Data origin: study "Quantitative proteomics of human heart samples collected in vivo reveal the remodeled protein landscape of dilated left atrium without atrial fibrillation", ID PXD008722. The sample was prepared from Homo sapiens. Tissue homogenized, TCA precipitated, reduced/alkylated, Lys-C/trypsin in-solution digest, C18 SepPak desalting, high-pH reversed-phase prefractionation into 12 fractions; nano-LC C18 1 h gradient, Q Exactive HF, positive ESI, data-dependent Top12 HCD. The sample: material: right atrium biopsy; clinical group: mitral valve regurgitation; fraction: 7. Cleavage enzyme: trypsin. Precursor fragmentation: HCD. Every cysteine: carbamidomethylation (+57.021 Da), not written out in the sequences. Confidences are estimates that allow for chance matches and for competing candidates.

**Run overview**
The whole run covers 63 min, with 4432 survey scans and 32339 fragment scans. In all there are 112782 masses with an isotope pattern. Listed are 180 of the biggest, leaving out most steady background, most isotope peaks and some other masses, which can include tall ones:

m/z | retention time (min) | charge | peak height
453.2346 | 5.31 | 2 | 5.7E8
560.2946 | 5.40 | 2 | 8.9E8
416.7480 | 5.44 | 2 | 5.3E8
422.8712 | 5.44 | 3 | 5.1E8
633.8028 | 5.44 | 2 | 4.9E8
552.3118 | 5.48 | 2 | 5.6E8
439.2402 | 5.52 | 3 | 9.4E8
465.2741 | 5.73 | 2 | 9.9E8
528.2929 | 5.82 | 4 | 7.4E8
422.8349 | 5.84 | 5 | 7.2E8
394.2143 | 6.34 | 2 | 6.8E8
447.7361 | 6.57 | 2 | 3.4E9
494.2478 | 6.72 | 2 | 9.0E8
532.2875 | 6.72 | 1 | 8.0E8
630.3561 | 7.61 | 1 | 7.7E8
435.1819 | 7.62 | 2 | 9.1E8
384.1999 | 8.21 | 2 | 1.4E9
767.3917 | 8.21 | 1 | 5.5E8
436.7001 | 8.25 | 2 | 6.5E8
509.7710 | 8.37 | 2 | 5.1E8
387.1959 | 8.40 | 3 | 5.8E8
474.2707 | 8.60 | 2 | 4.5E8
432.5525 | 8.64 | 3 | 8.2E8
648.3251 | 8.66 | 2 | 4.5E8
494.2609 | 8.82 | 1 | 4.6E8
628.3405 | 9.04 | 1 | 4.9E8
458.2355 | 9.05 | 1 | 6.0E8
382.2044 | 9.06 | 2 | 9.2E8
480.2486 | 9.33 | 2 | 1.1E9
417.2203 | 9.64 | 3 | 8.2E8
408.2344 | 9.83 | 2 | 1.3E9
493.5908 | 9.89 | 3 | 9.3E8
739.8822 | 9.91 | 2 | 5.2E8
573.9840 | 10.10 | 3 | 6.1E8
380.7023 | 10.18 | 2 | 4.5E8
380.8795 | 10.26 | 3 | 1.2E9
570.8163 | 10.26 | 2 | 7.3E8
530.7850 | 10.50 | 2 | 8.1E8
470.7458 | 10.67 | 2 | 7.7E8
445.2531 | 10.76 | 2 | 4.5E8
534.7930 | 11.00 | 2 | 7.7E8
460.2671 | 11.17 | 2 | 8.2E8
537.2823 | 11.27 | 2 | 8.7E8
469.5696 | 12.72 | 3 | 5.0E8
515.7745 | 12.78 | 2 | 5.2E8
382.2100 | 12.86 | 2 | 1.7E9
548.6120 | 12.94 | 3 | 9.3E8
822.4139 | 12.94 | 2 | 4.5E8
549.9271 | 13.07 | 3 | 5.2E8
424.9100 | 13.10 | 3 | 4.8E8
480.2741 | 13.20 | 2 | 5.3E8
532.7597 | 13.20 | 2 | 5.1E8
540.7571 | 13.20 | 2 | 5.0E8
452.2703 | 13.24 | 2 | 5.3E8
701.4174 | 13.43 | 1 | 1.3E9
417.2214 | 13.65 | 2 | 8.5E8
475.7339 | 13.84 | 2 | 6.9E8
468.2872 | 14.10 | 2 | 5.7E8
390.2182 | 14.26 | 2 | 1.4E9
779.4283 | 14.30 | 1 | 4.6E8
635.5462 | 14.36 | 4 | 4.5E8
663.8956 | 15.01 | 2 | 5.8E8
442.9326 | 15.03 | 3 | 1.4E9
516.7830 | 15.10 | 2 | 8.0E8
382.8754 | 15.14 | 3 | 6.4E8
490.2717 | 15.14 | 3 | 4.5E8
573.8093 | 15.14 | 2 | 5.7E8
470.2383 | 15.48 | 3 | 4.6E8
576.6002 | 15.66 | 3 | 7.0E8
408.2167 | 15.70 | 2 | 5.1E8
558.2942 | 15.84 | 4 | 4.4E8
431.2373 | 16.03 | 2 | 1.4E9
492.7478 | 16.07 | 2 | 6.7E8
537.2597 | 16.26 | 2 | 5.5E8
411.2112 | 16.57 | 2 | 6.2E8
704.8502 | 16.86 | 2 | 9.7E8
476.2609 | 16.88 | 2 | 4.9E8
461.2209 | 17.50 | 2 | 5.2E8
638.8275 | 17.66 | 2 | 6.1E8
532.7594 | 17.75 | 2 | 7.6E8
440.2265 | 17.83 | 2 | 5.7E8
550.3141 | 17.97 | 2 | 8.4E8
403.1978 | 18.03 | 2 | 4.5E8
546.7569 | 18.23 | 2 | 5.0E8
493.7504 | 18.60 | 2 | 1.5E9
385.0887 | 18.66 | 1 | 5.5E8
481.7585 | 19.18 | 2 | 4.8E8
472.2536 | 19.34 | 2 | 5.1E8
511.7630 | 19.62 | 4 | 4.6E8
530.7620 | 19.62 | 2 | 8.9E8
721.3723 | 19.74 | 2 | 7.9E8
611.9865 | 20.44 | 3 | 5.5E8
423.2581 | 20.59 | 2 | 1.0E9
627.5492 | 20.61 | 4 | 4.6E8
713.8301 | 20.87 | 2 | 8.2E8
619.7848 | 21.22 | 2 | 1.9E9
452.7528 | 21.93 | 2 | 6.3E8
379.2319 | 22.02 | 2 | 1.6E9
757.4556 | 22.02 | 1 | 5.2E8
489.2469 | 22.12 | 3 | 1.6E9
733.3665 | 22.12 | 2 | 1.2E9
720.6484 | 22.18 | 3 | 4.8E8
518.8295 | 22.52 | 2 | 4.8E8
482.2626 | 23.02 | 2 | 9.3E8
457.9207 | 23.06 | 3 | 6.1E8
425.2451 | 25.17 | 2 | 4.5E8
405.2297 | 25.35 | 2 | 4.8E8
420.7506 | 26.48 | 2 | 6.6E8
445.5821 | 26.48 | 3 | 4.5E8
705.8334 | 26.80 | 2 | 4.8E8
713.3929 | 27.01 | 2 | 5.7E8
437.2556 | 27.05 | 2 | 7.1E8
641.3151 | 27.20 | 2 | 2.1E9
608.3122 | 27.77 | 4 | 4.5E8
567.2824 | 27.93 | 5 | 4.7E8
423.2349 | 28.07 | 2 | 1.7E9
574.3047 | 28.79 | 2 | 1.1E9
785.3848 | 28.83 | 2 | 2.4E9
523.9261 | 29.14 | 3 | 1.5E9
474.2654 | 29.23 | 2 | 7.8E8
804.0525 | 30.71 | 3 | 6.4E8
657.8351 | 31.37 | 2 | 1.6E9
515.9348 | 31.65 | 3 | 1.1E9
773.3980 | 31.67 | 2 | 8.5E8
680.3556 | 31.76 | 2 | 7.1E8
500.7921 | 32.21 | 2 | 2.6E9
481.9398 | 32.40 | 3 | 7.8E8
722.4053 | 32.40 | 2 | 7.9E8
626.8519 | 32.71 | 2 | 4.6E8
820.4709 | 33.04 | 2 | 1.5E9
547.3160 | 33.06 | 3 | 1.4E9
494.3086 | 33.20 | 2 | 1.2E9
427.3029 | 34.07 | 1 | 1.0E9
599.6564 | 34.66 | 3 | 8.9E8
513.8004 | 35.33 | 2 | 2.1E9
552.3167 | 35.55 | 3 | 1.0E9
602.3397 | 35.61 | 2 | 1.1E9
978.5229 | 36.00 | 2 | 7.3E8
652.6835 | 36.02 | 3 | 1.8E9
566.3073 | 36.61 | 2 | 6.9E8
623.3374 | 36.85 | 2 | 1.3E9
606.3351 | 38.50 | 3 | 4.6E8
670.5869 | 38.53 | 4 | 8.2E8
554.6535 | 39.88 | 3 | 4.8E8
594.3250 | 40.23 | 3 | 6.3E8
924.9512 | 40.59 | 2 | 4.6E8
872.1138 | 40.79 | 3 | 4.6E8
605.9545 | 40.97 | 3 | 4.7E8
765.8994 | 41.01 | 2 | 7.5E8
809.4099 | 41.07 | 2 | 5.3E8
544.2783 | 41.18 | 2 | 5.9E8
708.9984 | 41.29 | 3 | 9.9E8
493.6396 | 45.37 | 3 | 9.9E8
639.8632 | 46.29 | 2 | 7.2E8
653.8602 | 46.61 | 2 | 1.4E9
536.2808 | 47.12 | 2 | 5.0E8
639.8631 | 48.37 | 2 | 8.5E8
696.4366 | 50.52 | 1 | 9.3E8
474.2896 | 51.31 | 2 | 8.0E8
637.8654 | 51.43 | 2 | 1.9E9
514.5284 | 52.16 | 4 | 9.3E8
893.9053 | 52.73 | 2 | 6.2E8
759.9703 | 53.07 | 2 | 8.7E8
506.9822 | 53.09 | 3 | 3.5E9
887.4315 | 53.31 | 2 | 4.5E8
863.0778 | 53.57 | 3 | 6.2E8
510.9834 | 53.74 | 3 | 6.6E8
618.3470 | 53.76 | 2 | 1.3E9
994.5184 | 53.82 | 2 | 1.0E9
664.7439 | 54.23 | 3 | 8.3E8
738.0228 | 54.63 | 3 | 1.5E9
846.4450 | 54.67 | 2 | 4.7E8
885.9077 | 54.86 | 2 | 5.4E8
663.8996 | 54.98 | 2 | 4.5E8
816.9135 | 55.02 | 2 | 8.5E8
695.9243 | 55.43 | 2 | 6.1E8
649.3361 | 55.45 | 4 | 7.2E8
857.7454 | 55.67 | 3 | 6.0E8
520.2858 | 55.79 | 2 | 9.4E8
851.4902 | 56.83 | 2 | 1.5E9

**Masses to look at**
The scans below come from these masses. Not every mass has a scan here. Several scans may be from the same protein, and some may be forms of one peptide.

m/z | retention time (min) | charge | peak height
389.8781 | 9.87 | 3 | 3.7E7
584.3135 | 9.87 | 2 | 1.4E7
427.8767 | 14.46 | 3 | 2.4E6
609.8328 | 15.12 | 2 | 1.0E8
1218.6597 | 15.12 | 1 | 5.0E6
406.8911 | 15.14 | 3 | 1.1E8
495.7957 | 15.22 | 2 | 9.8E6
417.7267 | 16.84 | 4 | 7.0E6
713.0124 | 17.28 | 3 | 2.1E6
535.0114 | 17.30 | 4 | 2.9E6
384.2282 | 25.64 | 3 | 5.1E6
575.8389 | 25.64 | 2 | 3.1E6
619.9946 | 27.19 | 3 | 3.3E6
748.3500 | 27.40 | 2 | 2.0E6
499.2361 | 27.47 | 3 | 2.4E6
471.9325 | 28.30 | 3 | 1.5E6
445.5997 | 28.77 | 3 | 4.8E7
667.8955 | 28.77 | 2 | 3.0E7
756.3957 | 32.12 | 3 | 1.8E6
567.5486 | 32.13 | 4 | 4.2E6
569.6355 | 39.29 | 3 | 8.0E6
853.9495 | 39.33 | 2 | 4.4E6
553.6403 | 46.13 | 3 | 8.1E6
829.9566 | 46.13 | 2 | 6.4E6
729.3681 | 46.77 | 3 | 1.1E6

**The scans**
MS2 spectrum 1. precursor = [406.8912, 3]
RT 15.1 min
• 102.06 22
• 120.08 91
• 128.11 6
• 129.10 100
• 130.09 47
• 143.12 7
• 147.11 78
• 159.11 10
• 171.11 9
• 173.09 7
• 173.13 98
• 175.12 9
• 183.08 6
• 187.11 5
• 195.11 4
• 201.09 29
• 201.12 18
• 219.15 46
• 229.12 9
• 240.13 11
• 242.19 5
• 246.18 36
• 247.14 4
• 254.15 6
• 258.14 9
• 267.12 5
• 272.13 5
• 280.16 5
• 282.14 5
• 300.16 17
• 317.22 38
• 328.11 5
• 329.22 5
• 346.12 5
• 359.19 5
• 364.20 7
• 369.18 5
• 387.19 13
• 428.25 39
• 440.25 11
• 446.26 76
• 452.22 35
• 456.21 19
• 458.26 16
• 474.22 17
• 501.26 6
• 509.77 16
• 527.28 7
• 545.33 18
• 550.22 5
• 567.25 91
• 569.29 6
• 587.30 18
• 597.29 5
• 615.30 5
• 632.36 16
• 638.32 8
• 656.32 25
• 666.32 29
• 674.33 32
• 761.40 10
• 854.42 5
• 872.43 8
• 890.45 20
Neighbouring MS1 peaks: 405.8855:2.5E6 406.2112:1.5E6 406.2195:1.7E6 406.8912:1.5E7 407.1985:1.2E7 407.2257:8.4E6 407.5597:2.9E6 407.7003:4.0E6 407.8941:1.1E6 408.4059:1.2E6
Best candidate: SLKEESVEAVK (prob. 99%)
From: Nestin (NES, P48681)
Annotated peaks: 147.11 -> y1 +K, 246.18 -> y2 +V, 317.22 -> y3 +A, 159.11 -> y3^2, 446.26 -> y4 +E, 545.33 -> y5 +V, 632.36 -> y6 +S, 761.40 -> y7 +E, 890.45 -> y8 +E, 509.77 -> y9^2 +K, 201.12 -> b2 +SL, 329.22 -> b3 +K, 458.26 -> b4 +E, 587.30 -> b5 +E, 674.33 -> b6 +S, 129.10 -> y1-H2O, 130.09 -> y1-NH3, 428.25 -> y4-H2O, 872.43 -> y8-H2O, 501.26 -> y9-NH3^2, 440.25 -> b4-H2O, 569.29 -> b5-H2O, 656.32 -> b6-H2O, 173.13 -> a2, 143.12 -> internal-AV-CO, 171.11 -> internal-AV, 173.09 -> internal-EA-CO, 183.08 -> internal-EA-H2O, 187.11 -> internal-SV, 201.09 -> internal-EA, 229.12 -> internal-VE, 240.13 -> internal-KE-H2O, 242.19 -> internal-LK, 258.14 -> internal-KE, 282.14 -> internal-VEA-H2O, 300.16 -> internal-VEA, 328.11 -> internal-EES-H2O, 346.12 -> internal-EES, 369.18 -> internal-KEE-H2O, 387.19 -> internal-KEE, 474.22 -> internal-KEES, 102.06 -> imm. E

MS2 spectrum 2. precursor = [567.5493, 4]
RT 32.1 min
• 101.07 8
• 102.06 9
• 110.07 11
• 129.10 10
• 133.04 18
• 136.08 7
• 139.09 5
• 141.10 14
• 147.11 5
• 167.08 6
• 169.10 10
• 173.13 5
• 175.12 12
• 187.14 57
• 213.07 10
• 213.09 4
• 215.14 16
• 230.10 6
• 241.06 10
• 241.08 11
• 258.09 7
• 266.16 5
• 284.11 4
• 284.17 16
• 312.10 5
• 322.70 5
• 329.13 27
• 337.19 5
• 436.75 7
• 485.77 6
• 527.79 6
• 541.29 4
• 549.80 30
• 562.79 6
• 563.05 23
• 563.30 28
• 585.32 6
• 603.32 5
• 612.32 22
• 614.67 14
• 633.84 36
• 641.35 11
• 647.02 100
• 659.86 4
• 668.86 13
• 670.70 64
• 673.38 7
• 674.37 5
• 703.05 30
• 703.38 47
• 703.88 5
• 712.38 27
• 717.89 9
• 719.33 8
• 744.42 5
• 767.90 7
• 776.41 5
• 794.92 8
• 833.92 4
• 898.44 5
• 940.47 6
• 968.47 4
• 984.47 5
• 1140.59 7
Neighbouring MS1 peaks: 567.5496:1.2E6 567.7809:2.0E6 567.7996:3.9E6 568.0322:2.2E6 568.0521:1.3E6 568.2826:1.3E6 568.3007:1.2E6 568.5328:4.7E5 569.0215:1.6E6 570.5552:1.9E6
Best candidate: CPAPPRGPPAPAPEVEELARR (prob. 99%)
From: Nestin (NES, P48681)
Annotated peaks: 175.12 -> y1 +R, 322.70 -> y5^2, 436.75 -> y7^2 +VE, 549.80 -> y9^2 +PE, 585.32 -> y10^2 +A, 633.84 -> y11^2 +P, 717.89 -> y13^2 +PA, 794.92 -> y15^2 +GP, 614.67 -> y17^3 +PR, 647.02 -> y18^3 +P, 670.70 -> y19^3 +A, 703.05 -> y20^3 +P, 258.09 -> b2 +CP, 329.13 -> b3 +A, 541.29 -> y9-NH3^2, 719.33 -> b7-NH3, 984.47 -> b10-NH3, 133.04 -> a1, 230.10 -> a2, 563.05 -> precursor-H2O^4, 563.30 -> precursor-NH3^4, 141.10 -> internal-PA-CO, 169.10 -> internal-PA, 102.06 -> imm. E, 703.38 -> y20^3 iso1

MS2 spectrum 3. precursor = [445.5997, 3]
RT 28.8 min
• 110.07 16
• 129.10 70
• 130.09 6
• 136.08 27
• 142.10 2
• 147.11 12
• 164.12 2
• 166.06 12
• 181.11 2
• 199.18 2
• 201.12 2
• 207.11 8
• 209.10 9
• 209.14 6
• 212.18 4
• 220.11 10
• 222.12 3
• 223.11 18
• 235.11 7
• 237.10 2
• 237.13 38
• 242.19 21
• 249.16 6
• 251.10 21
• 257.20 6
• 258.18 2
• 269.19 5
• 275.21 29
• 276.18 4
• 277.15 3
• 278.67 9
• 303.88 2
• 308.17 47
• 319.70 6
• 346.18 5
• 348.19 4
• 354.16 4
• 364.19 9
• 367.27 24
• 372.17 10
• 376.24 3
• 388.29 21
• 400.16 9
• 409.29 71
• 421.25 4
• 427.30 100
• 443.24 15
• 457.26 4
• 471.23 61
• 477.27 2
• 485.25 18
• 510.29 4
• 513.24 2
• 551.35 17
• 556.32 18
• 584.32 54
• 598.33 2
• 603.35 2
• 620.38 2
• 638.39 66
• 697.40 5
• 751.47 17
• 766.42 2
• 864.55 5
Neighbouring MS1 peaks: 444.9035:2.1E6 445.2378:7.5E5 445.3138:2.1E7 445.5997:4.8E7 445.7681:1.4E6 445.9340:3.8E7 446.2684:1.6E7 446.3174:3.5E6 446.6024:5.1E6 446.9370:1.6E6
Best candidate: VHAYIISYLKK (prob. 99%)
From: EH domain-containing protein 2 (EHD2, Q9NZN4) (or a close relative)
Annotated peaks: 147.11 -> y1 +K, 275.21 -> y2 +K, 388.29 -> y3 +L, 551.35 -> y4 +Y, 276.18 -> y4^2, 638.39 -> y5 +S, 319.70 -> y5^2, 751.47 -> y6 +I, 376.24 -> y6^2, 864.55 -> y7 +I, 237.13 -> b2 +VH, 308.17 -> b3 +A, 471.23 -> b4 +Y, 584.32 -> b5 +I, 697.40 -> b6 +I, 129.10 -> y1-H2O, 130.09 -> y1-NH3, 257.20 -> y2-H2O, 258.18 -> y2-NH3, 620.38 -> y5-H2O, 766.42 -> b7-H2O, 209.14 -> a2, 443.24 -> a4, 556.32 -> a5, 181.11 -> internal-HA-CO, 201.12 -> internal-IS, 207.11 -> internal-AY-CO, 209.10 -> internal-HA, 223.11 -> internal-SY-CO, 235.11 -> internal-AY, 242.19 -> internal-LK, 249.16 -> internal-YI-CO, 251.10 -> internal-SY, 277.15 -> internal-YI, 346.18 -> internal-ISY-H2O, 348.19 -> internal-AYI, 364.19 -> internal-ISY, 372.17 -> internal-HAY, 477.27 -> internal-YIIS, 485.25 -> internal-HAYI, 110.07 -> imm. H, 136.08 -> imm. Y

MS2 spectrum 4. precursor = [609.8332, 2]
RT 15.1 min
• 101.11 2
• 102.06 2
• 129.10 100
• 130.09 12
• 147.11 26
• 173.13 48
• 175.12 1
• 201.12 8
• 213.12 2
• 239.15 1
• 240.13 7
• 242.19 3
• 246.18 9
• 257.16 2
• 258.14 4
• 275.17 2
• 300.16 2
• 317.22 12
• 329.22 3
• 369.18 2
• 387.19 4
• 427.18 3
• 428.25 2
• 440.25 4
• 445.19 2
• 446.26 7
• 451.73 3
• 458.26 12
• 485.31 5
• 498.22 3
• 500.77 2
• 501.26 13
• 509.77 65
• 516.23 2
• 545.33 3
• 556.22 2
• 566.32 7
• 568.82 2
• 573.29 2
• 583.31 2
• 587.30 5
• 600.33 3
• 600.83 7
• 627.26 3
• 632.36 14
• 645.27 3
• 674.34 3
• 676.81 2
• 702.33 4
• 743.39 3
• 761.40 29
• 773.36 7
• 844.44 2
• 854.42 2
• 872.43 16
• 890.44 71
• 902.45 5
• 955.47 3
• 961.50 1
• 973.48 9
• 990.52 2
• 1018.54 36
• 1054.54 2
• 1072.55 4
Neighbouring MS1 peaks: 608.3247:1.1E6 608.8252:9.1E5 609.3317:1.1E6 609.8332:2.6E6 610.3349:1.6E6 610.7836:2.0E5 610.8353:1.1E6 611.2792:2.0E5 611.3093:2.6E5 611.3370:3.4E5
The same neutral mass as scan 1, at another charge and at about the same time. Recurring here: scan 1's y2, y3, y4, y5, y6, y7, y8 and y9^2.
Best candidate: SLKEESVEAVK (prob. 99%)
From: Nestin (NES, P48681)
Annotated peaks: 147.11 -> y1 +K, 246.18 -> y2 +V, 317.22 -> y3 +A, 446.26 -> y4 +E, 545.33 -> y5 +V, 632.36 -> y6 +S, 761.40 -> y7 +E, 890.44 -> y8 +E, 1018.54 -> y9 +K, 509.77 -> y9^2, 566.32 -> y10^2 +L, 201.12 -> b2 +SL, 329.22 -> b3 +K, 458.26 -> b4 +E, 587.30 -> b5 +E, 674.34 -> b6 +S, 902.45 -> b8 +VE, 451.73 -> b8^2, 973.48 -> b9 +A, 1072.55 -> b10 +V, 129.10 -> y1-H2O, 130.09 -> y1-NH3, 428.25 -> y4-H2O, 743.39 -> y7-H2O, 872.43 -> y8-H2O, 500.77 -> y9-H2O^2, 501.26 -> y9-NH3^2, 440.25 -> b4-H2O, 955.47 -> b9-H2O, 1054.54 -> b10-H2O, 173.13 -> a2, 600.83 -> precursor-H2O^2, 240.13 -> internal-KE-H2O, 242.19 -> internal-LK, 258.14 -> internal-KE, 300.16 -> internal-VEA, 369.18 -> internal-KEE-H2O, 387.19 -> internal-KEE, 445.19 -> internal-EESV, 101.11 -> imm. K, 102.06 -> imm. E

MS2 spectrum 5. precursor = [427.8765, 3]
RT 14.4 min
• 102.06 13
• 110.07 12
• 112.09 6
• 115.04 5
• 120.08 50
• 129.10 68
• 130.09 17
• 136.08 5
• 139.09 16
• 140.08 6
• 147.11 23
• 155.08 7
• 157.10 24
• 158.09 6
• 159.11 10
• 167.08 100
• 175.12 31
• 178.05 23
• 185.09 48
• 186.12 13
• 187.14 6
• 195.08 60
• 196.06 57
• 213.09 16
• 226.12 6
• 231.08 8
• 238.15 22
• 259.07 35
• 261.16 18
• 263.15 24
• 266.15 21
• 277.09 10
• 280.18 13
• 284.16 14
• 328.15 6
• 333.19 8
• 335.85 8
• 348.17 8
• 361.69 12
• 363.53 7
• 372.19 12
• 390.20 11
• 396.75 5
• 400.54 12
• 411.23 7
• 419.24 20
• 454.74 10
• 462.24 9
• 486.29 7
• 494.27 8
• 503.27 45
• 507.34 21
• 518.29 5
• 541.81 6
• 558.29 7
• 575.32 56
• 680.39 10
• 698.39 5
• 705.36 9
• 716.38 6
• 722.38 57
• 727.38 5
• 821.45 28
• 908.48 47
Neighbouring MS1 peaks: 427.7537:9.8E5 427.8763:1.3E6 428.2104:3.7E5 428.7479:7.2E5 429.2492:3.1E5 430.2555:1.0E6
Best candidate: EM[Oxidation]PSVFGKENK (prob. 99%)
From: EH domain-containing protein 2 (EHD2, Q9NZN4) (or a close relative)
Annotated peaks: 147.11 -> y1 +K, 261.16 -> y2 +N, 390.20 -> y3 +E, 518.29 -> y4 +K, 722.38 -> y6 +FG, 361.69 -> y6^2, 821.45 -> y7 +V, 411.23 -> y7^2, 908.48 -> y8 +S, 454.74 -> y8^2, 503.27 -> y9^2 +P, 335.85 -> y9^3, 277.09 -> b2 +EM[Oxidation], 129.10 -> y1-H2O, 130.09 -> y1-NH3, 372.19 -> y3-H2O, 558.29 -> y5-NH3, 705.36 -> y6-NH3, 494.27 -> y9-H2O^2, 213.09 -> b2-CH4SO, 259.07 -> b2-H2O, 102.06 -> a1, 266.15 -> internal-PSV-H2O, 284.16 -> internal-PSV, 333.19 -> internal-FGK, 462.24 -> internal-FGKE, 120.08 -> imm. F

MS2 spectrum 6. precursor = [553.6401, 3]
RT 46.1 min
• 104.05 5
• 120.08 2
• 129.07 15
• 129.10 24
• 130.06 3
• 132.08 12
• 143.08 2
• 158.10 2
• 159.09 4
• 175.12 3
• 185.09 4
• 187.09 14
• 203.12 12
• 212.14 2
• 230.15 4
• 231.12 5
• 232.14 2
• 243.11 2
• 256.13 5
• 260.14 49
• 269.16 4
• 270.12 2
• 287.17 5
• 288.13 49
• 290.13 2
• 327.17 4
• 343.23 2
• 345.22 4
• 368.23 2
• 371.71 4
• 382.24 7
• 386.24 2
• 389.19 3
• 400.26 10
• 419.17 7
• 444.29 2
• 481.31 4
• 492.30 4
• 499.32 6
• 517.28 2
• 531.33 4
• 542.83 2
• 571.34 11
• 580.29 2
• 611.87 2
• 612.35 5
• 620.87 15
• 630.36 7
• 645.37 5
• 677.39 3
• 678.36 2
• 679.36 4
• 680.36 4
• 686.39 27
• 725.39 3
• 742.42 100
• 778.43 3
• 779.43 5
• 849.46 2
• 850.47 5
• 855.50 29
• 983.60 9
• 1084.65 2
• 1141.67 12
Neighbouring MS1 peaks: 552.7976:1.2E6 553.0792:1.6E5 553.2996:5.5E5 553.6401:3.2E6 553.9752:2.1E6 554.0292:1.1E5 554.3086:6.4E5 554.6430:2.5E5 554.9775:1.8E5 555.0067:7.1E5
Best candidate: TWMVGTKLPNSVLGR (prob. 99%)
From: EH domain-containing protein 2 (EHD2, Q9NZN4)
Annotated peaks: 175.12 -> y1 +R, 232.14 -> y2 +G, 345.22 -> y3 +L, 444.29 -> y4 +V, 531.33 -> y5 +S, 645.37 -> y6 +N, 742.42 -> y7 +P, 371.71 -> y7^2, 855.50 -> y8 +L, 983.60 -> y9 +K, 492.30 -> y9^2, 1084.65 -> y10 +T, 542.83 -> y10^2, 1141.67 -> y11 +G, 571.34 -> y11^2, 620.87 -> y12^2 +V, 686.39 -> y13^2 +M, 779.43 -> y14^2 +W, 288.13 -> b2 +TW, 419.17 -> b3 +M, 725.39 -> y7-NH3, 611.87 -> y12-H2O^2, 612.35 -> y12-NH3^2, 677.39 -> y13-H2O^2, 270.12 -> b2-H2O, 260.14 -> a2, 203.12 -> internal-MV-CO, 212.14 -> internal-TK-H2O, 230.15 -> internal-TK, 231.12 -> internal-MV, 269.16 -> internal-GTK-H2O, 287.17 -> internal-GTK, 343.23 -> internal-TKL, 386.24 -> internal-VGTK, 389.19 -> internal-MVGT, 400.26 -> internal-GTKL, 104.05 -> imm. M, 159.09 -> imm. W

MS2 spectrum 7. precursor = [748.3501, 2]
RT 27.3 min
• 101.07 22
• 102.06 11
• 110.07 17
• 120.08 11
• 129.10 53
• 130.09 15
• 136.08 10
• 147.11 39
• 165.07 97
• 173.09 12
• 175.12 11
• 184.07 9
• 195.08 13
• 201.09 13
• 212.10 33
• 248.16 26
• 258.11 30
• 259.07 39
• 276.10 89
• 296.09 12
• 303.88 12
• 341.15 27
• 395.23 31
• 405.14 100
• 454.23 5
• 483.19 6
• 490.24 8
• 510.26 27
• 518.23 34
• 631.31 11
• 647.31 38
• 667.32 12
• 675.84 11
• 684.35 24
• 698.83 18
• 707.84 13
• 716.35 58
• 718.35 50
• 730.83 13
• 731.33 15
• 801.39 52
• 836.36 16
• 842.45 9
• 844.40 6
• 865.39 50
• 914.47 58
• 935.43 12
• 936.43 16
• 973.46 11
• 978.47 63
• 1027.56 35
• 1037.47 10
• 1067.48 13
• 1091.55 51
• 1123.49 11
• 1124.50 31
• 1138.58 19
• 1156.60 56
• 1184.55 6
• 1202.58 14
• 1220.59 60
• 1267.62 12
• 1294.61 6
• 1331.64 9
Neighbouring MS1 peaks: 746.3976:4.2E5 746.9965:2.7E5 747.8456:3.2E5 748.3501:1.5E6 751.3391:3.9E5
Best candidate: M[Oxidation]QELLM[Oxidation]AHDFTK (prob. 99%)
From: EH domain-containing protein 2 (EHD2, Q9NZN4)
Annotated peaks: 147.11 -> y1 +K, 248.16 -> y2 +T, 395.23 -> y3 +F, 510.26 -> y4 +D, 647.31 -> y5 +H, 718.35 -> y6 +A, 865.39 -> y7 +M[Oxidation], 978.47 -> y8 +L, 1091.55 -> y9 +L, 1220.59 -> y10 +E, 276.10 -> b2 +M[Oxidation]Q, 405.14 -> b3 +E, 518.23 -> b4 +L, 631.31 -> b5 +L, 129.10 -> y1-H2O, 130.09 -> y1-NH3, 801.39 -> y7-CH4SO, 914.47 -> y8-CH4SO, 1027.56 -> y9-CH4SO, 1156.60 -> y10-CH4SO, 1202.58 -> y10-H2O, 1331.64 -> y11-NH3, 212.10 -> b2-CH4SO, 259.07 -> b2-NH3, 341.15 -> b3-CH4SO, 454.23 -> b4-CH4SO, 1037.47 -> b9-CH4SO, 716.35 -> precursor-CH4SO^2, 258.11 -> internal-QE, 101.07 -> imm. Q, 102.06 -> imm. E, 110.07 -> imm. H, 120.08 -> imm. F

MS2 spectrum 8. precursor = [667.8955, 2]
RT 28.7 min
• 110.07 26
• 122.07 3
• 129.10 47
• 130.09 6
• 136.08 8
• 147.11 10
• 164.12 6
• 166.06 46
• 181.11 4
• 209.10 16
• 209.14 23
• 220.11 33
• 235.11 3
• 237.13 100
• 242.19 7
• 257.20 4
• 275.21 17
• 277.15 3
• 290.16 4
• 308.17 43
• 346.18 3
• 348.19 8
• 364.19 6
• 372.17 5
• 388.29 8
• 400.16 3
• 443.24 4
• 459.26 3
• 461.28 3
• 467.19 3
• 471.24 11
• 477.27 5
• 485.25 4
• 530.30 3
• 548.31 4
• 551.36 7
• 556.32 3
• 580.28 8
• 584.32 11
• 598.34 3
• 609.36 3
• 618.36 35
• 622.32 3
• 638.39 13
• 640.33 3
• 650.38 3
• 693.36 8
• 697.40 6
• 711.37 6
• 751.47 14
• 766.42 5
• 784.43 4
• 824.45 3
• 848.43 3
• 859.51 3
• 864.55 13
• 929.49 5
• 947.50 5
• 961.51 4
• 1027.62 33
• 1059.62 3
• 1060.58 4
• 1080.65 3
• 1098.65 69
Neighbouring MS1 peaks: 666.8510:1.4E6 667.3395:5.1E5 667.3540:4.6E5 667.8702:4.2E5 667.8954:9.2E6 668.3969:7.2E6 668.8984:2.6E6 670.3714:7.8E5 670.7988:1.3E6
The same neutral mass as scan 3, at another charge and at about the same time. The peaks in common include scan 3's b6, y1, y2, y3, y4, y5, y6 and y7.
Best candidate: VHAYIISYLKK (prob. 99%)
From: EH domain-containing protein 2 (EHD2, Q9NZN4) (or a close relative)
Annotated peaks: 147.11 -> y1 +K, 275.21 -> y2 +K, 388.29 -> y3 +L, 551.36 -> y4 +Y, 638.39 -> y5 +S, 751.47 -> y6 +I, 864.55 -> y7 +I, 1027.62 -> y8 +Y, 1098.65 -> y9 +A, 618.36 -> y10^2 +H, 237.13 -> b2 +VH, 308.17 -> b3 +A, 471.24 -> b4 +Y, 584.32 -> b5 +I, 697.40 -> b6 +I, 784.43 -> b7 +S, 947.50 -> b8 +Y, 1060.58 -> b9 +L, 129.10 -> y1-H2O, 130.09 -> y1-NH3, 257.20 -> y2-H2O, 1080.65 -> y9-H2O, 609.36 -> y10-H2O^2, 290.16 -> b3-H2O, 766.42 -> b7-H2O, 929.49 -> b8-H2O, 209.14 -> a2, 443.24 -> a4, 556.32 -> a5, 181.11 -> internal-HA-CO, 209.10 -> internal-HA, 235.11 -> internal-AY, 242.19 -> internal-LK, 277.15 -> internal-YI, 346.18 -> internal-ISY-H2O, 348.19 -> internal-AYI, 364.19 -> internal-ISY, 372.17 -> internal-HAY, 461.28 -> internal-AYII, 477.27 -> internal-YIIS, 485.25 -> internal-HAYI, 110.07 -> imm. H, 136.08 -> imm. Y

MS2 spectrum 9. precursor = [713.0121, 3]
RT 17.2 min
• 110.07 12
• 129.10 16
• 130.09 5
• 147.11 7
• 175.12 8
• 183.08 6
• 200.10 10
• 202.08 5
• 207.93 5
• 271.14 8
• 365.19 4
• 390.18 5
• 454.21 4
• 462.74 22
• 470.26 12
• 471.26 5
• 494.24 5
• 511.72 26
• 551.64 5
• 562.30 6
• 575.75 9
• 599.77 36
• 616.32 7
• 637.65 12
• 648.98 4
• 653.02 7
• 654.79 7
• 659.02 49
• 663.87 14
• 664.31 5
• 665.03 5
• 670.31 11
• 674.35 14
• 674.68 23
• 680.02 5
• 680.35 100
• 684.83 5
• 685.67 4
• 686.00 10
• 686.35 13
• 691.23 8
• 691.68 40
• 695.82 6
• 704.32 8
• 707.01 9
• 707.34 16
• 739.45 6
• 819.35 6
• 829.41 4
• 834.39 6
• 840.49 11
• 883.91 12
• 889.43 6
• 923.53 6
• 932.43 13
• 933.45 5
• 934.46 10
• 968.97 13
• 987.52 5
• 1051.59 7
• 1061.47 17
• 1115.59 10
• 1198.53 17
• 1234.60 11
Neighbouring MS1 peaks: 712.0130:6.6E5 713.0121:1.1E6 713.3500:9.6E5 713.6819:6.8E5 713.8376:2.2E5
Best candidate: RRS[Phospho]LGEQDQM[Oxidation]TLRPPEK (prob. 95%)
From: Nestin (NES, P48681)
Annotated peaks: 147.11 -> y1 +K, 470.26 -> y4 +PPE, 739.45 -> y6 +LR, 840.49 -> y7 +T, 1115.59 -> y9 +QM[Oxidation], 829.41 -> y14^2, 390.18 -> b6^2, 454.21 -> b7^2 +Q, 511.72 -> b8^2 +D, 575.75 -> b9^2 +Q, 834.39 -> b13^2, 129.10 -> y1-H2O, 130.09 -> y1-NH3, 923.53 -> y8-CH4SO, 1051.59 -> y9-CH4SO, 462.74 -> b8-H3PO4^2, 680.35 -> precursor-H3PO4^3, 691.68 -> precursor-CH4SO^3, 707.01 -> precursor-H2O^3, 707.34 -> precursor-NH3^3

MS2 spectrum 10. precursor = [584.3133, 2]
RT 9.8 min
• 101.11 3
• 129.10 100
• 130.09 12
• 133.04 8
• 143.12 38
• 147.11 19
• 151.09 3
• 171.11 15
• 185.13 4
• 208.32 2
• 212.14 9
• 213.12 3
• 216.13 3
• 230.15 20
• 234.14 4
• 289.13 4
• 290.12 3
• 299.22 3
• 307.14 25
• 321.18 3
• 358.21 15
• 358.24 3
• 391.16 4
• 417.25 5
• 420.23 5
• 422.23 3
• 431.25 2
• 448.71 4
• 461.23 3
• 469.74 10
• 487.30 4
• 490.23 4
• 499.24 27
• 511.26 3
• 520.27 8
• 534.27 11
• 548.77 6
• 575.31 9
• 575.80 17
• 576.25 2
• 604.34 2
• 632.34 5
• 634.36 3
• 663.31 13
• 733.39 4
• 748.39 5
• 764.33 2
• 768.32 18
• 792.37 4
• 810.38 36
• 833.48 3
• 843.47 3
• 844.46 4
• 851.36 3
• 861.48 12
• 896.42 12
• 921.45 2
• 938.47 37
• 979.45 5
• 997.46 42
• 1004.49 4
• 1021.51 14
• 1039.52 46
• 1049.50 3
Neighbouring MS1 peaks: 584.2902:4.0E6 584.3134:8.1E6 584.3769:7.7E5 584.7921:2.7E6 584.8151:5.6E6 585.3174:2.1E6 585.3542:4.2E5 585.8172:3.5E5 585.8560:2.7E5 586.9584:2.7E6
Best candidate: KTKFENLCK (prob. 99%)
From: Heat shock protein HSP 90-alpha (HSP90AA1, P07900) (or a close relative)
Annotated peaks: 147.11 -> y1 +K, 307.14 -> y2 +C, 420.23 -> y3 +L, 534.27 -> y4 +N, 663.31 -> y5 +E, 810.38 -> y6 +F, 938.47 -> y7 +K, 469.74 -> y7^2, 1039.52 -> y8 +T, 520.27 -> y8^2, 230.15 -> b2 +KT, 358.24 -> b3 +K, 634.36 -> b5 +FE, 748.39 -> b6 +N, 861.48 -> b7 +L, 431.25 -> b7^2, 1021.51 -> b8 +C, 511.26 -> b8^2, 129.10 -> y1-H2O, 130.09 -> y1-NH3, 289.13 -> y2-H2O, 290.12 -> y2-NH3, 792.37 -> y6-H2O, 921.45 -> y7-NH3, 461.23 -> y7-NH3^2, 212.14 -> b2-H2O, 213.12 -> b2-NH3, 487.30 -> b4-H2O, 843.47 -> b7-H2O, 844.46 -> b7-NH3, 1004.49 -> b8-NH3, 101.11 -> a1, 833.48 -> a7, 575.31 -> precursor-H2O^2, 575.80 -> precursor-NH3^2, 391.16 -> internal-FEN, 133.04 -> imm. C(cam)

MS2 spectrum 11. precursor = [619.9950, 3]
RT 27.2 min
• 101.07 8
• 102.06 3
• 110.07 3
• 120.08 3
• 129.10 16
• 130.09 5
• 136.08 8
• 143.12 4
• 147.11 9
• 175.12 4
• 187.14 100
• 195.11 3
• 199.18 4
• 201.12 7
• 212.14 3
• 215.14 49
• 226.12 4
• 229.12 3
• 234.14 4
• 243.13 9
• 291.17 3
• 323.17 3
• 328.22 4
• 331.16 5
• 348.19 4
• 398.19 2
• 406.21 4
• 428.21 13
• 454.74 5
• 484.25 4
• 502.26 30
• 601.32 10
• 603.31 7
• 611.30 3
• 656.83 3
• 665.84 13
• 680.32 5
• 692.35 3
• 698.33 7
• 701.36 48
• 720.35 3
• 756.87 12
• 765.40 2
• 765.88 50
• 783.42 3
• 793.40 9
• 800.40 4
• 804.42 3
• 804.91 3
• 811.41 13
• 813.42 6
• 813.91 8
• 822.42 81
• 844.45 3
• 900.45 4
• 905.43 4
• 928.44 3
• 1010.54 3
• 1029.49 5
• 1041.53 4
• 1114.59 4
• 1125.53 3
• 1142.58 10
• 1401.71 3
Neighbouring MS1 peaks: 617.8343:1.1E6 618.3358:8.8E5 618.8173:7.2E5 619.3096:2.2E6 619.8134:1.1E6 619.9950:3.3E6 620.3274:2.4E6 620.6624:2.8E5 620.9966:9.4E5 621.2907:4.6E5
Best candidate: TLLEAENSRLQTPGGGSK (prob. 99%)
From: Nestin (NES, P48681)
Annotated peaks: 147.11 -> y1 +K, 234.14 -> y2 +S, 291.17 -> y3 +G, 348.19 -> y4 +G, 502.26 -> y6 +PG, 603.31 -> y7 +T, 844.45 -> y9 +LQ, 601.32 -> y12^2 +NSR, 665.84 -> y13^2 +E, 1401.71 -> y14 +A, 701.36 -> y14^2, 765.88 -> y15^2 +E, 822.42 -> y16^2 +L, 215.14 -> b2 +TL, 328.22 -> b3 +L, 129.10 -> y1-H2O, 130.09 -> y1-NH3, 331.16 -> y4-NH3, 484.25 -> y6-H2O, 656.83 -> y13-H2O^2, 692.35 -> y14-H2O^2, 756.87 -> y15-H2O^2, 813.42 -> y16-H2O^2, 813.91 -> y16-NH3^2, 187.14 -> a2, 243.13 -> internal-LE, 101.07 -> imm. Q, 102.06 -> imm. E

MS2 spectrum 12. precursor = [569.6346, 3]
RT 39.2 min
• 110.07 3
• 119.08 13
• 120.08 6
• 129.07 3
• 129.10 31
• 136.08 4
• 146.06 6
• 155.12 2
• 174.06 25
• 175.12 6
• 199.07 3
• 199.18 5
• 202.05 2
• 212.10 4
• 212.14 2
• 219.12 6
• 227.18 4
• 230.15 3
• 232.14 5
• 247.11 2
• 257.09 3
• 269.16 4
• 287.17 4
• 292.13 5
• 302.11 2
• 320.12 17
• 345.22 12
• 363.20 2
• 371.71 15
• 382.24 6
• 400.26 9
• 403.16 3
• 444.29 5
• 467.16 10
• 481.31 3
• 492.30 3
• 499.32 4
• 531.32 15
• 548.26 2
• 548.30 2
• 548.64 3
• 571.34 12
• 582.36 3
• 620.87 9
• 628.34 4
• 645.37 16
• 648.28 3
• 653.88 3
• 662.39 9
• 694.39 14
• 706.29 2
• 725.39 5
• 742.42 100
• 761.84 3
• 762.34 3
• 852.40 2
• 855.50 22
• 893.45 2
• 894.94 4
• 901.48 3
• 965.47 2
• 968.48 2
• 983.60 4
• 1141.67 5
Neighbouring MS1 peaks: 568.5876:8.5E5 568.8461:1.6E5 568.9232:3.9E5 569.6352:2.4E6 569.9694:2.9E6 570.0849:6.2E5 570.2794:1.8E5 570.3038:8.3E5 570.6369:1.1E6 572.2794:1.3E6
Compared with scan 6, this peptide measures about 47.98 Da heavier. Shared peaks include that scan's y7, y7^2, y8, y9, y9^2, y11, y11^2 and y12^2. Shifted by that mass: scan 6's b3 to 467.16.
Best candidate: TW[Dioxidation]M[Oxidation]VGTKLPNSVLGR (prob. 90%)
From: EH domain-containing protein 2 (EHD2, Q9NZN4)
Annotated peaks: 175.12 -> y1 +R, 232.14 -> y2 +G, 345.22 -> y3 +L, 444.29 -> y4 +V, 531.32 -> y5 +S, 645.37 -> y6 +N, 742.42 -> y7 +P, 371.71 -> y7^2, 855.50 -> y8 +L, 983.60 -> y9 +K, 492.30 -> y9^2, 1141.67 -> y11 +GT, 571.34 -> y11^2, 620.87 -> y12^2 +V, 694.39 -> y13^2 +M[Oxidation], 320.12 -> b2 +TW[Dioxidation], 467.16 -> b3 +M[Oxidation], 852.40 -> b7, 965.47 -> b8 +L, 628.34 -> y6-NH3, 725.39 -> y7-NH3, 363.20 -> y7-NH3^2, 662.39 -> y13-CH4SO^2, 302.11 -> b2-H2O, 403.16 -> b3-CH4SO, 706.29 -> b6-H2O, 901.48 -> b8-CH4SO, 292.13 -> a2, 548.30 -> precursor-CH4SO^3, 212.10 -> internal-PN, 212.14 -> internal-TK-H2O, 219.12 -> internal-M[Oxidation]V-CO, 230.15 -> internal-TK, 247.11 -> internal-M[Oxidation]V, 269.16 -> internal-GTK-H2O, 287.17 -> internal-GTK, 400.26 -> internal-GTKL, 548.64 -> precursor-CH4SO^3 iso1

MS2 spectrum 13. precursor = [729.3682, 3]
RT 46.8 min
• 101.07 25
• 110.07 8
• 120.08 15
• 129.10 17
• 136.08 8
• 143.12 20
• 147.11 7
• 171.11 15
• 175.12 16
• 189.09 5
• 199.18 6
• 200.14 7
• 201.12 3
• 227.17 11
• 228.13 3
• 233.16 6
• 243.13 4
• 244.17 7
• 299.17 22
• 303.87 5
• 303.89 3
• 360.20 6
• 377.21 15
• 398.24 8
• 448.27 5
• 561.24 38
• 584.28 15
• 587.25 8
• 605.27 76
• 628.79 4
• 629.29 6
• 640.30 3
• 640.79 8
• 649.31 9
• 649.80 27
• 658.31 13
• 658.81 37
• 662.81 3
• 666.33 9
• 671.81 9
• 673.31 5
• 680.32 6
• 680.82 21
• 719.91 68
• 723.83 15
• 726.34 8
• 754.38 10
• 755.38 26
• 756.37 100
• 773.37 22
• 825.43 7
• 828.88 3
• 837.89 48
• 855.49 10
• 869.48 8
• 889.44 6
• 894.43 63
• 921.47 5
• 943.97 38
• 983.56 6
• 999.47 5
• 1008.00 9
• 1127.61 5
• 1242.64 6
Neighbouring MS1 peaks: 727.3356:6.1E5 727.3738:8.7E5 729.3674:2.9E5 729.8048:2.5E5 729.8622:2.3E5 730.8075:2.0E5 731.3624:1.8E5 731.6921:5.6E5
Best candidate: GLQVIEVTAYNRDSFDTTR as its M+1 isotope (prob. 99%)
From: Alpha-sarcoglycan (SGCA, Q16586)
Annotated peaks: 175.12 -> y1 +R, 377.21 -> y3 +TT, 726.34 -> y6 +SFD, 673.31 -> y11^2, 723.83 -> y12^2 +T, 773.37 -> y13^2 +V, 837.89 -> y14^2 +E, 894.43 -> y15^2 +I, 943.97 -> y16^2 +V, 1008.00 -> y17^2 +Q, 171.11 -> b2 +GL, 299.17 -> b3 +Q, 398.24 -> b4 +V, 628.79 -> y10-H2O^2, 828.88 -> y14-H2O^2, 999.47 -> y17-NH3^2, 143.12 -> a2, 101.07 -> imm. Q, 120.08 -> imm. F, 136.08 -> imm. Y, 629.29 -> y10-H2O^2 iso1

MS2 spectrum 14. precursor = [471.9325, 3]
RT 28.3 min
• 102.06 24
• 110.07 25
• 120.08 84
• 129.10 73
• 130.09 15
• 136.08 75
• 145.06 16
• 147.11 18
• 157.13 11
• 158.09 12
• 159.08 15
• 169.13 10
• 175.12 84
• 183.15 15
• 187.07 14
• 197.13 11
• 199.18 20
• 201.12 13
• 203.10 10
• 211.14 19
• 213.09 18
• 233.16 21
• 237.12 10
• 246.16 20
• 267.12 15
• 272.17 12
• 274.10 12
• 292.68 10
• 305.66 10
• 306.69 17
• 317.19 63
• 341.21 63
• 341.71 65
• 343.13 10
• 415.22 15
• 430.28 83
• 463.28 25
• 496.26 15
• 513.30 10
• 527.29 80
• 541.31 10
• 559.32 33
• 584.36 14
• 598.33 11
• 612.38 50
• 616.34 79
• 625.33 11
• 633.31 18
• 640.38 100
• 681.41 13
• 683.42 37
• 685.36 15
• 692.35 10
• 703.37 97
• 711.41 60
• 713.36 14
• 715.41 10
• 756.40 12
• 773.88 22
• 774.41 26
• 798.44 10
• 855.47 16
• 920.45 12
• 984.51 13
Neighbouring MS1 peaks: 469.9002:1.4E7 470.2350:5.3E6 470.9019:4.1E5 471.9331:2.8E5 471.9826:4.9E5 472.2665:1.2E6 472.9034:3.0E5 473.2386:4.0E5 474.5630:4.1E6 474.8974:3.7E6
Best candidate: ERALGLASGELAAR (prob. 99%)
From: Immunity-related GTPase family Q protein (IRGQ, Q8WZA9)
Annotated peaks: 175.12 -> y1 +R, 246.16 -> y2 +A, 317.19 -> y3 +A, 430.28 -> y4 +L, 559.32 -> y5 +E, 616.34 -> y6 +G, 703.37 -> y7 +S, 774.41 -> y8 +A, 527.29 -> b5, 640.38 -> b6 +L, 711.41 -> b7 +A, 798.44 -> b8 +S, 855.47 -> b9 +G, 984.51 -> b10 +E, 158.09 -> y1-NH3, 541.31 -> y5-H2O, 598.33 -> y6-H2O, 685.36 -> y7-H2O, 756.40 -> y8-H2O, 102.06 -> a1, 612.38 -> a6, 683.42 -> a7, 145.06 -> internal-SG, 159.08 -> internal-AS, 187.07 -> internal-GE, 274.10 -> internal-SGE

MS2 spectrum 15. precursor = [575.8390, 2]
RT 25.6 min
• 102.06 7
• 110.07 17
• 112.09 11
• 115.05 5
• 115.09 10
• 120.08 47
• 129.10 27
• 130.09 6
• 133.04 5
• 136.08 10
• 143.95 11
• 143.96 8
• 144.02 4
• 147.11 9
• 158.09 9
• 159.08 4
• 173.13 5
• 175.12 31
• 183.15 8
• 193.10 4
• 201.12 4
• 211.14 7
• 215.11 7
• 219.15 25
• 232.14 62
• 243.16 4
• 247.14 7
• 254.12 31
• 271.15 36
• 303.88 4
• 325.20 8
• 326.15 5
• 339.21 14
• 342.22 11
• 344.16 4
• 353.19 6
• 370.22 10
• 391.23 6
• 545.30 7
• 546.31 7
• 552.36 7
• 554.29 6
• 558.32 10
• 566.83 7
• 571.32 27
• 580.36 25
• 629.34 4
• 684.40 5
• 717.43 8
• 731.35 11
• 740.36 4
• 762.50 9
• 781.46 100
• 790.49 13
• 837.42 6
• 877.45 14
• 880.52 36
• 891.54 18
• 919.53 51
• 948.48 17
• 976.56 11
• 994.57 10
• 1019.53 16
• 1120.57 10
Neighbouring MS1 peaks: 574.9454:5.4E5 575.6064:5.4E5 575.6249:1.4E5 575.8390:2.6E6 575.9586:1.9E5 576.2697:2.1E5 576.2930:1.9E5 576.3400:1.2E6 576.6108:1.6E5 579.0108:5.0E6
Best candidate: GGRVPLPIEGR (prob. 99%)
From: Alpha-sarcoglycan (SGCA, Q16586)
Annotated peaks: 175.12 -> y1 +R, 232.14 -> y2 +G, 571.32 -> y5 +PIE, 684.40 -> y6 +L, 781.46 -> y7 +P, 391.23 -> y7^2, 880.52 -> y8 +V, 115.05 -> b2 +GG, 271.15 -> b3 +R, 370.22 -> b4 +V, 580.36 -> b6 +PL, 339.21 -> b7^2 +P, 790.49 -> b8 +I, 919.53 -> b9 +E, 976.56 -> b10 +G, 158.09 -> y1-NH3, 215.11 -> y2-NH3, 344.16 -> y3-NH3, 554.29 -> y5-NH3, 254.12 -> b3-NH3, 353.19 -> b4-NH3, 243.16 -> a3, 342.22 -> a4, 552.36 -> a6, 762.50 -> a8, 891.54 -> a9, 566.83 -> precursor-H2O^2, 183.15 -> internal-PL-CO, 211.14 -> internal-PL, 102.06 -> imm. E, 112.09 -> imm. R-NH3

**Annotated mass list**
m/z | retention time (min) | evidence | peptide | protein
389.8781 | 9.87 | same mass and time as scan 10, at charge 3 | KTKFENLCK | HSP90AA1 (or a close relative)
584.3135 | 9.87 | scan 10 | KTKFENLCK | HSP90AA1 (or a close relative)
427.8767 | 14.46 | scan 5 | EM[Oxidation]PSVFGKENK | EHD2 (or a close relative)
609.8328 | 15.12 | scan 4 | SLKEESVEAVK | NES
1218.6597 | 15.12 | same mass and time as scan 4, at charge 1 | SLKEESVEAVK | NES
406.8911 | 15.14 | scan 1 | SLKEESVEAVK | NES
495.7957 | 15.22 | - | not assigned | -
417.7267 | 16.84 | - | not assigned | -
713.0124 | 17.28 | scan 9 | RRS[Phospho]LGEQDQM[Oxidation]TLRPPEK | NES
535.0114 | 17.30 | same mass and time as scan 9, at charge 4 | RRS[Phospho]LGEQDQM[Oxidation]TLRPPEK | NES
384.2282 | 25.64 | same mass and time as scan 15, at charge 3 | GGRVPLPIEGR | SGCA
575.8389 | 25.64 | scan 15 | GGRVPLPIEGR | SGCA
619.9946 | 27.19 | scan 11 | TLLEAENSRLQTPGGGSK | NES
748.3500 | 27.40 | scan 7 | M[Oxidation]QELLM[Oxidation]AHDFTK | EHD2
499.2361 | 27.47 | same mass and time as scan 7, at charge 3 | M[Oxidation]QELLM[Oxidation]AHDFTK | EHD2
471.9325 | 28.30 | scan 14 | ERALGLASGELAAR | IRGQ
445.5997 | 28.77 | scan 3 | VHAYIISYLKK | EHD2 (or a close relative)
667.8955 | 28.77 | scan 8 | VHAYIISYLKK | EHD2 (or a close relative)
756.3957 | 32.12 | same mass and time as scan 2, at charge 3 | CPAPPRGPPAPAPEVEELARR | NES
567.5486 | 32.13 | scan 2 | CPAPPRGPPAPAPEVEELARR | NES
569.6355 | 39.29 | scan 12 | TW[Dioxidation]M[Oxidation]VGTKLPNSVLGR | EHD2
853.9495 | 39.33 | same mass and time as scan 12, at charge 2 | TW[Dioxidation]M[Oxidation]VGTKLPNSVLGR | EHD2
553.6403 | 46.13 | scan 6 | TWMVGTKLPNSVLGR | EHD2
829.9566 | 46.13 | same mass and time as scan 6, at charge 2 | TWMVGTKLPNSVLGR | EHD2
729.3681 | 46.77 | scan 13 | GLQVIEVTAYNRDSFDTTR as its M+1 isotope | SGCA

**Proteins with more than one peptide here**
- Scans 1, 2, 4, 9 and 11: 4 peptides of Nestin (NES, P48681). These scans cover residues 161-181, 304-321, 766-782 and 809-819 of its 1621 residues.
- Scans 3, 5, 6, 7, 8 and 12: 4 peptides of EH domain-containing protein 2 (EHD2, Q9NZN4). These scans cover residues 306-327, 359-370 and 474-488 of its 543 residues. 2 of the peptides could also come from a close relative.
- Scans 13 and 15: 2 peptides of Alpha-sarcoglycan (SGCA, Q16586). These scans cover residues 99-117 and 182-192 of its 387 residues.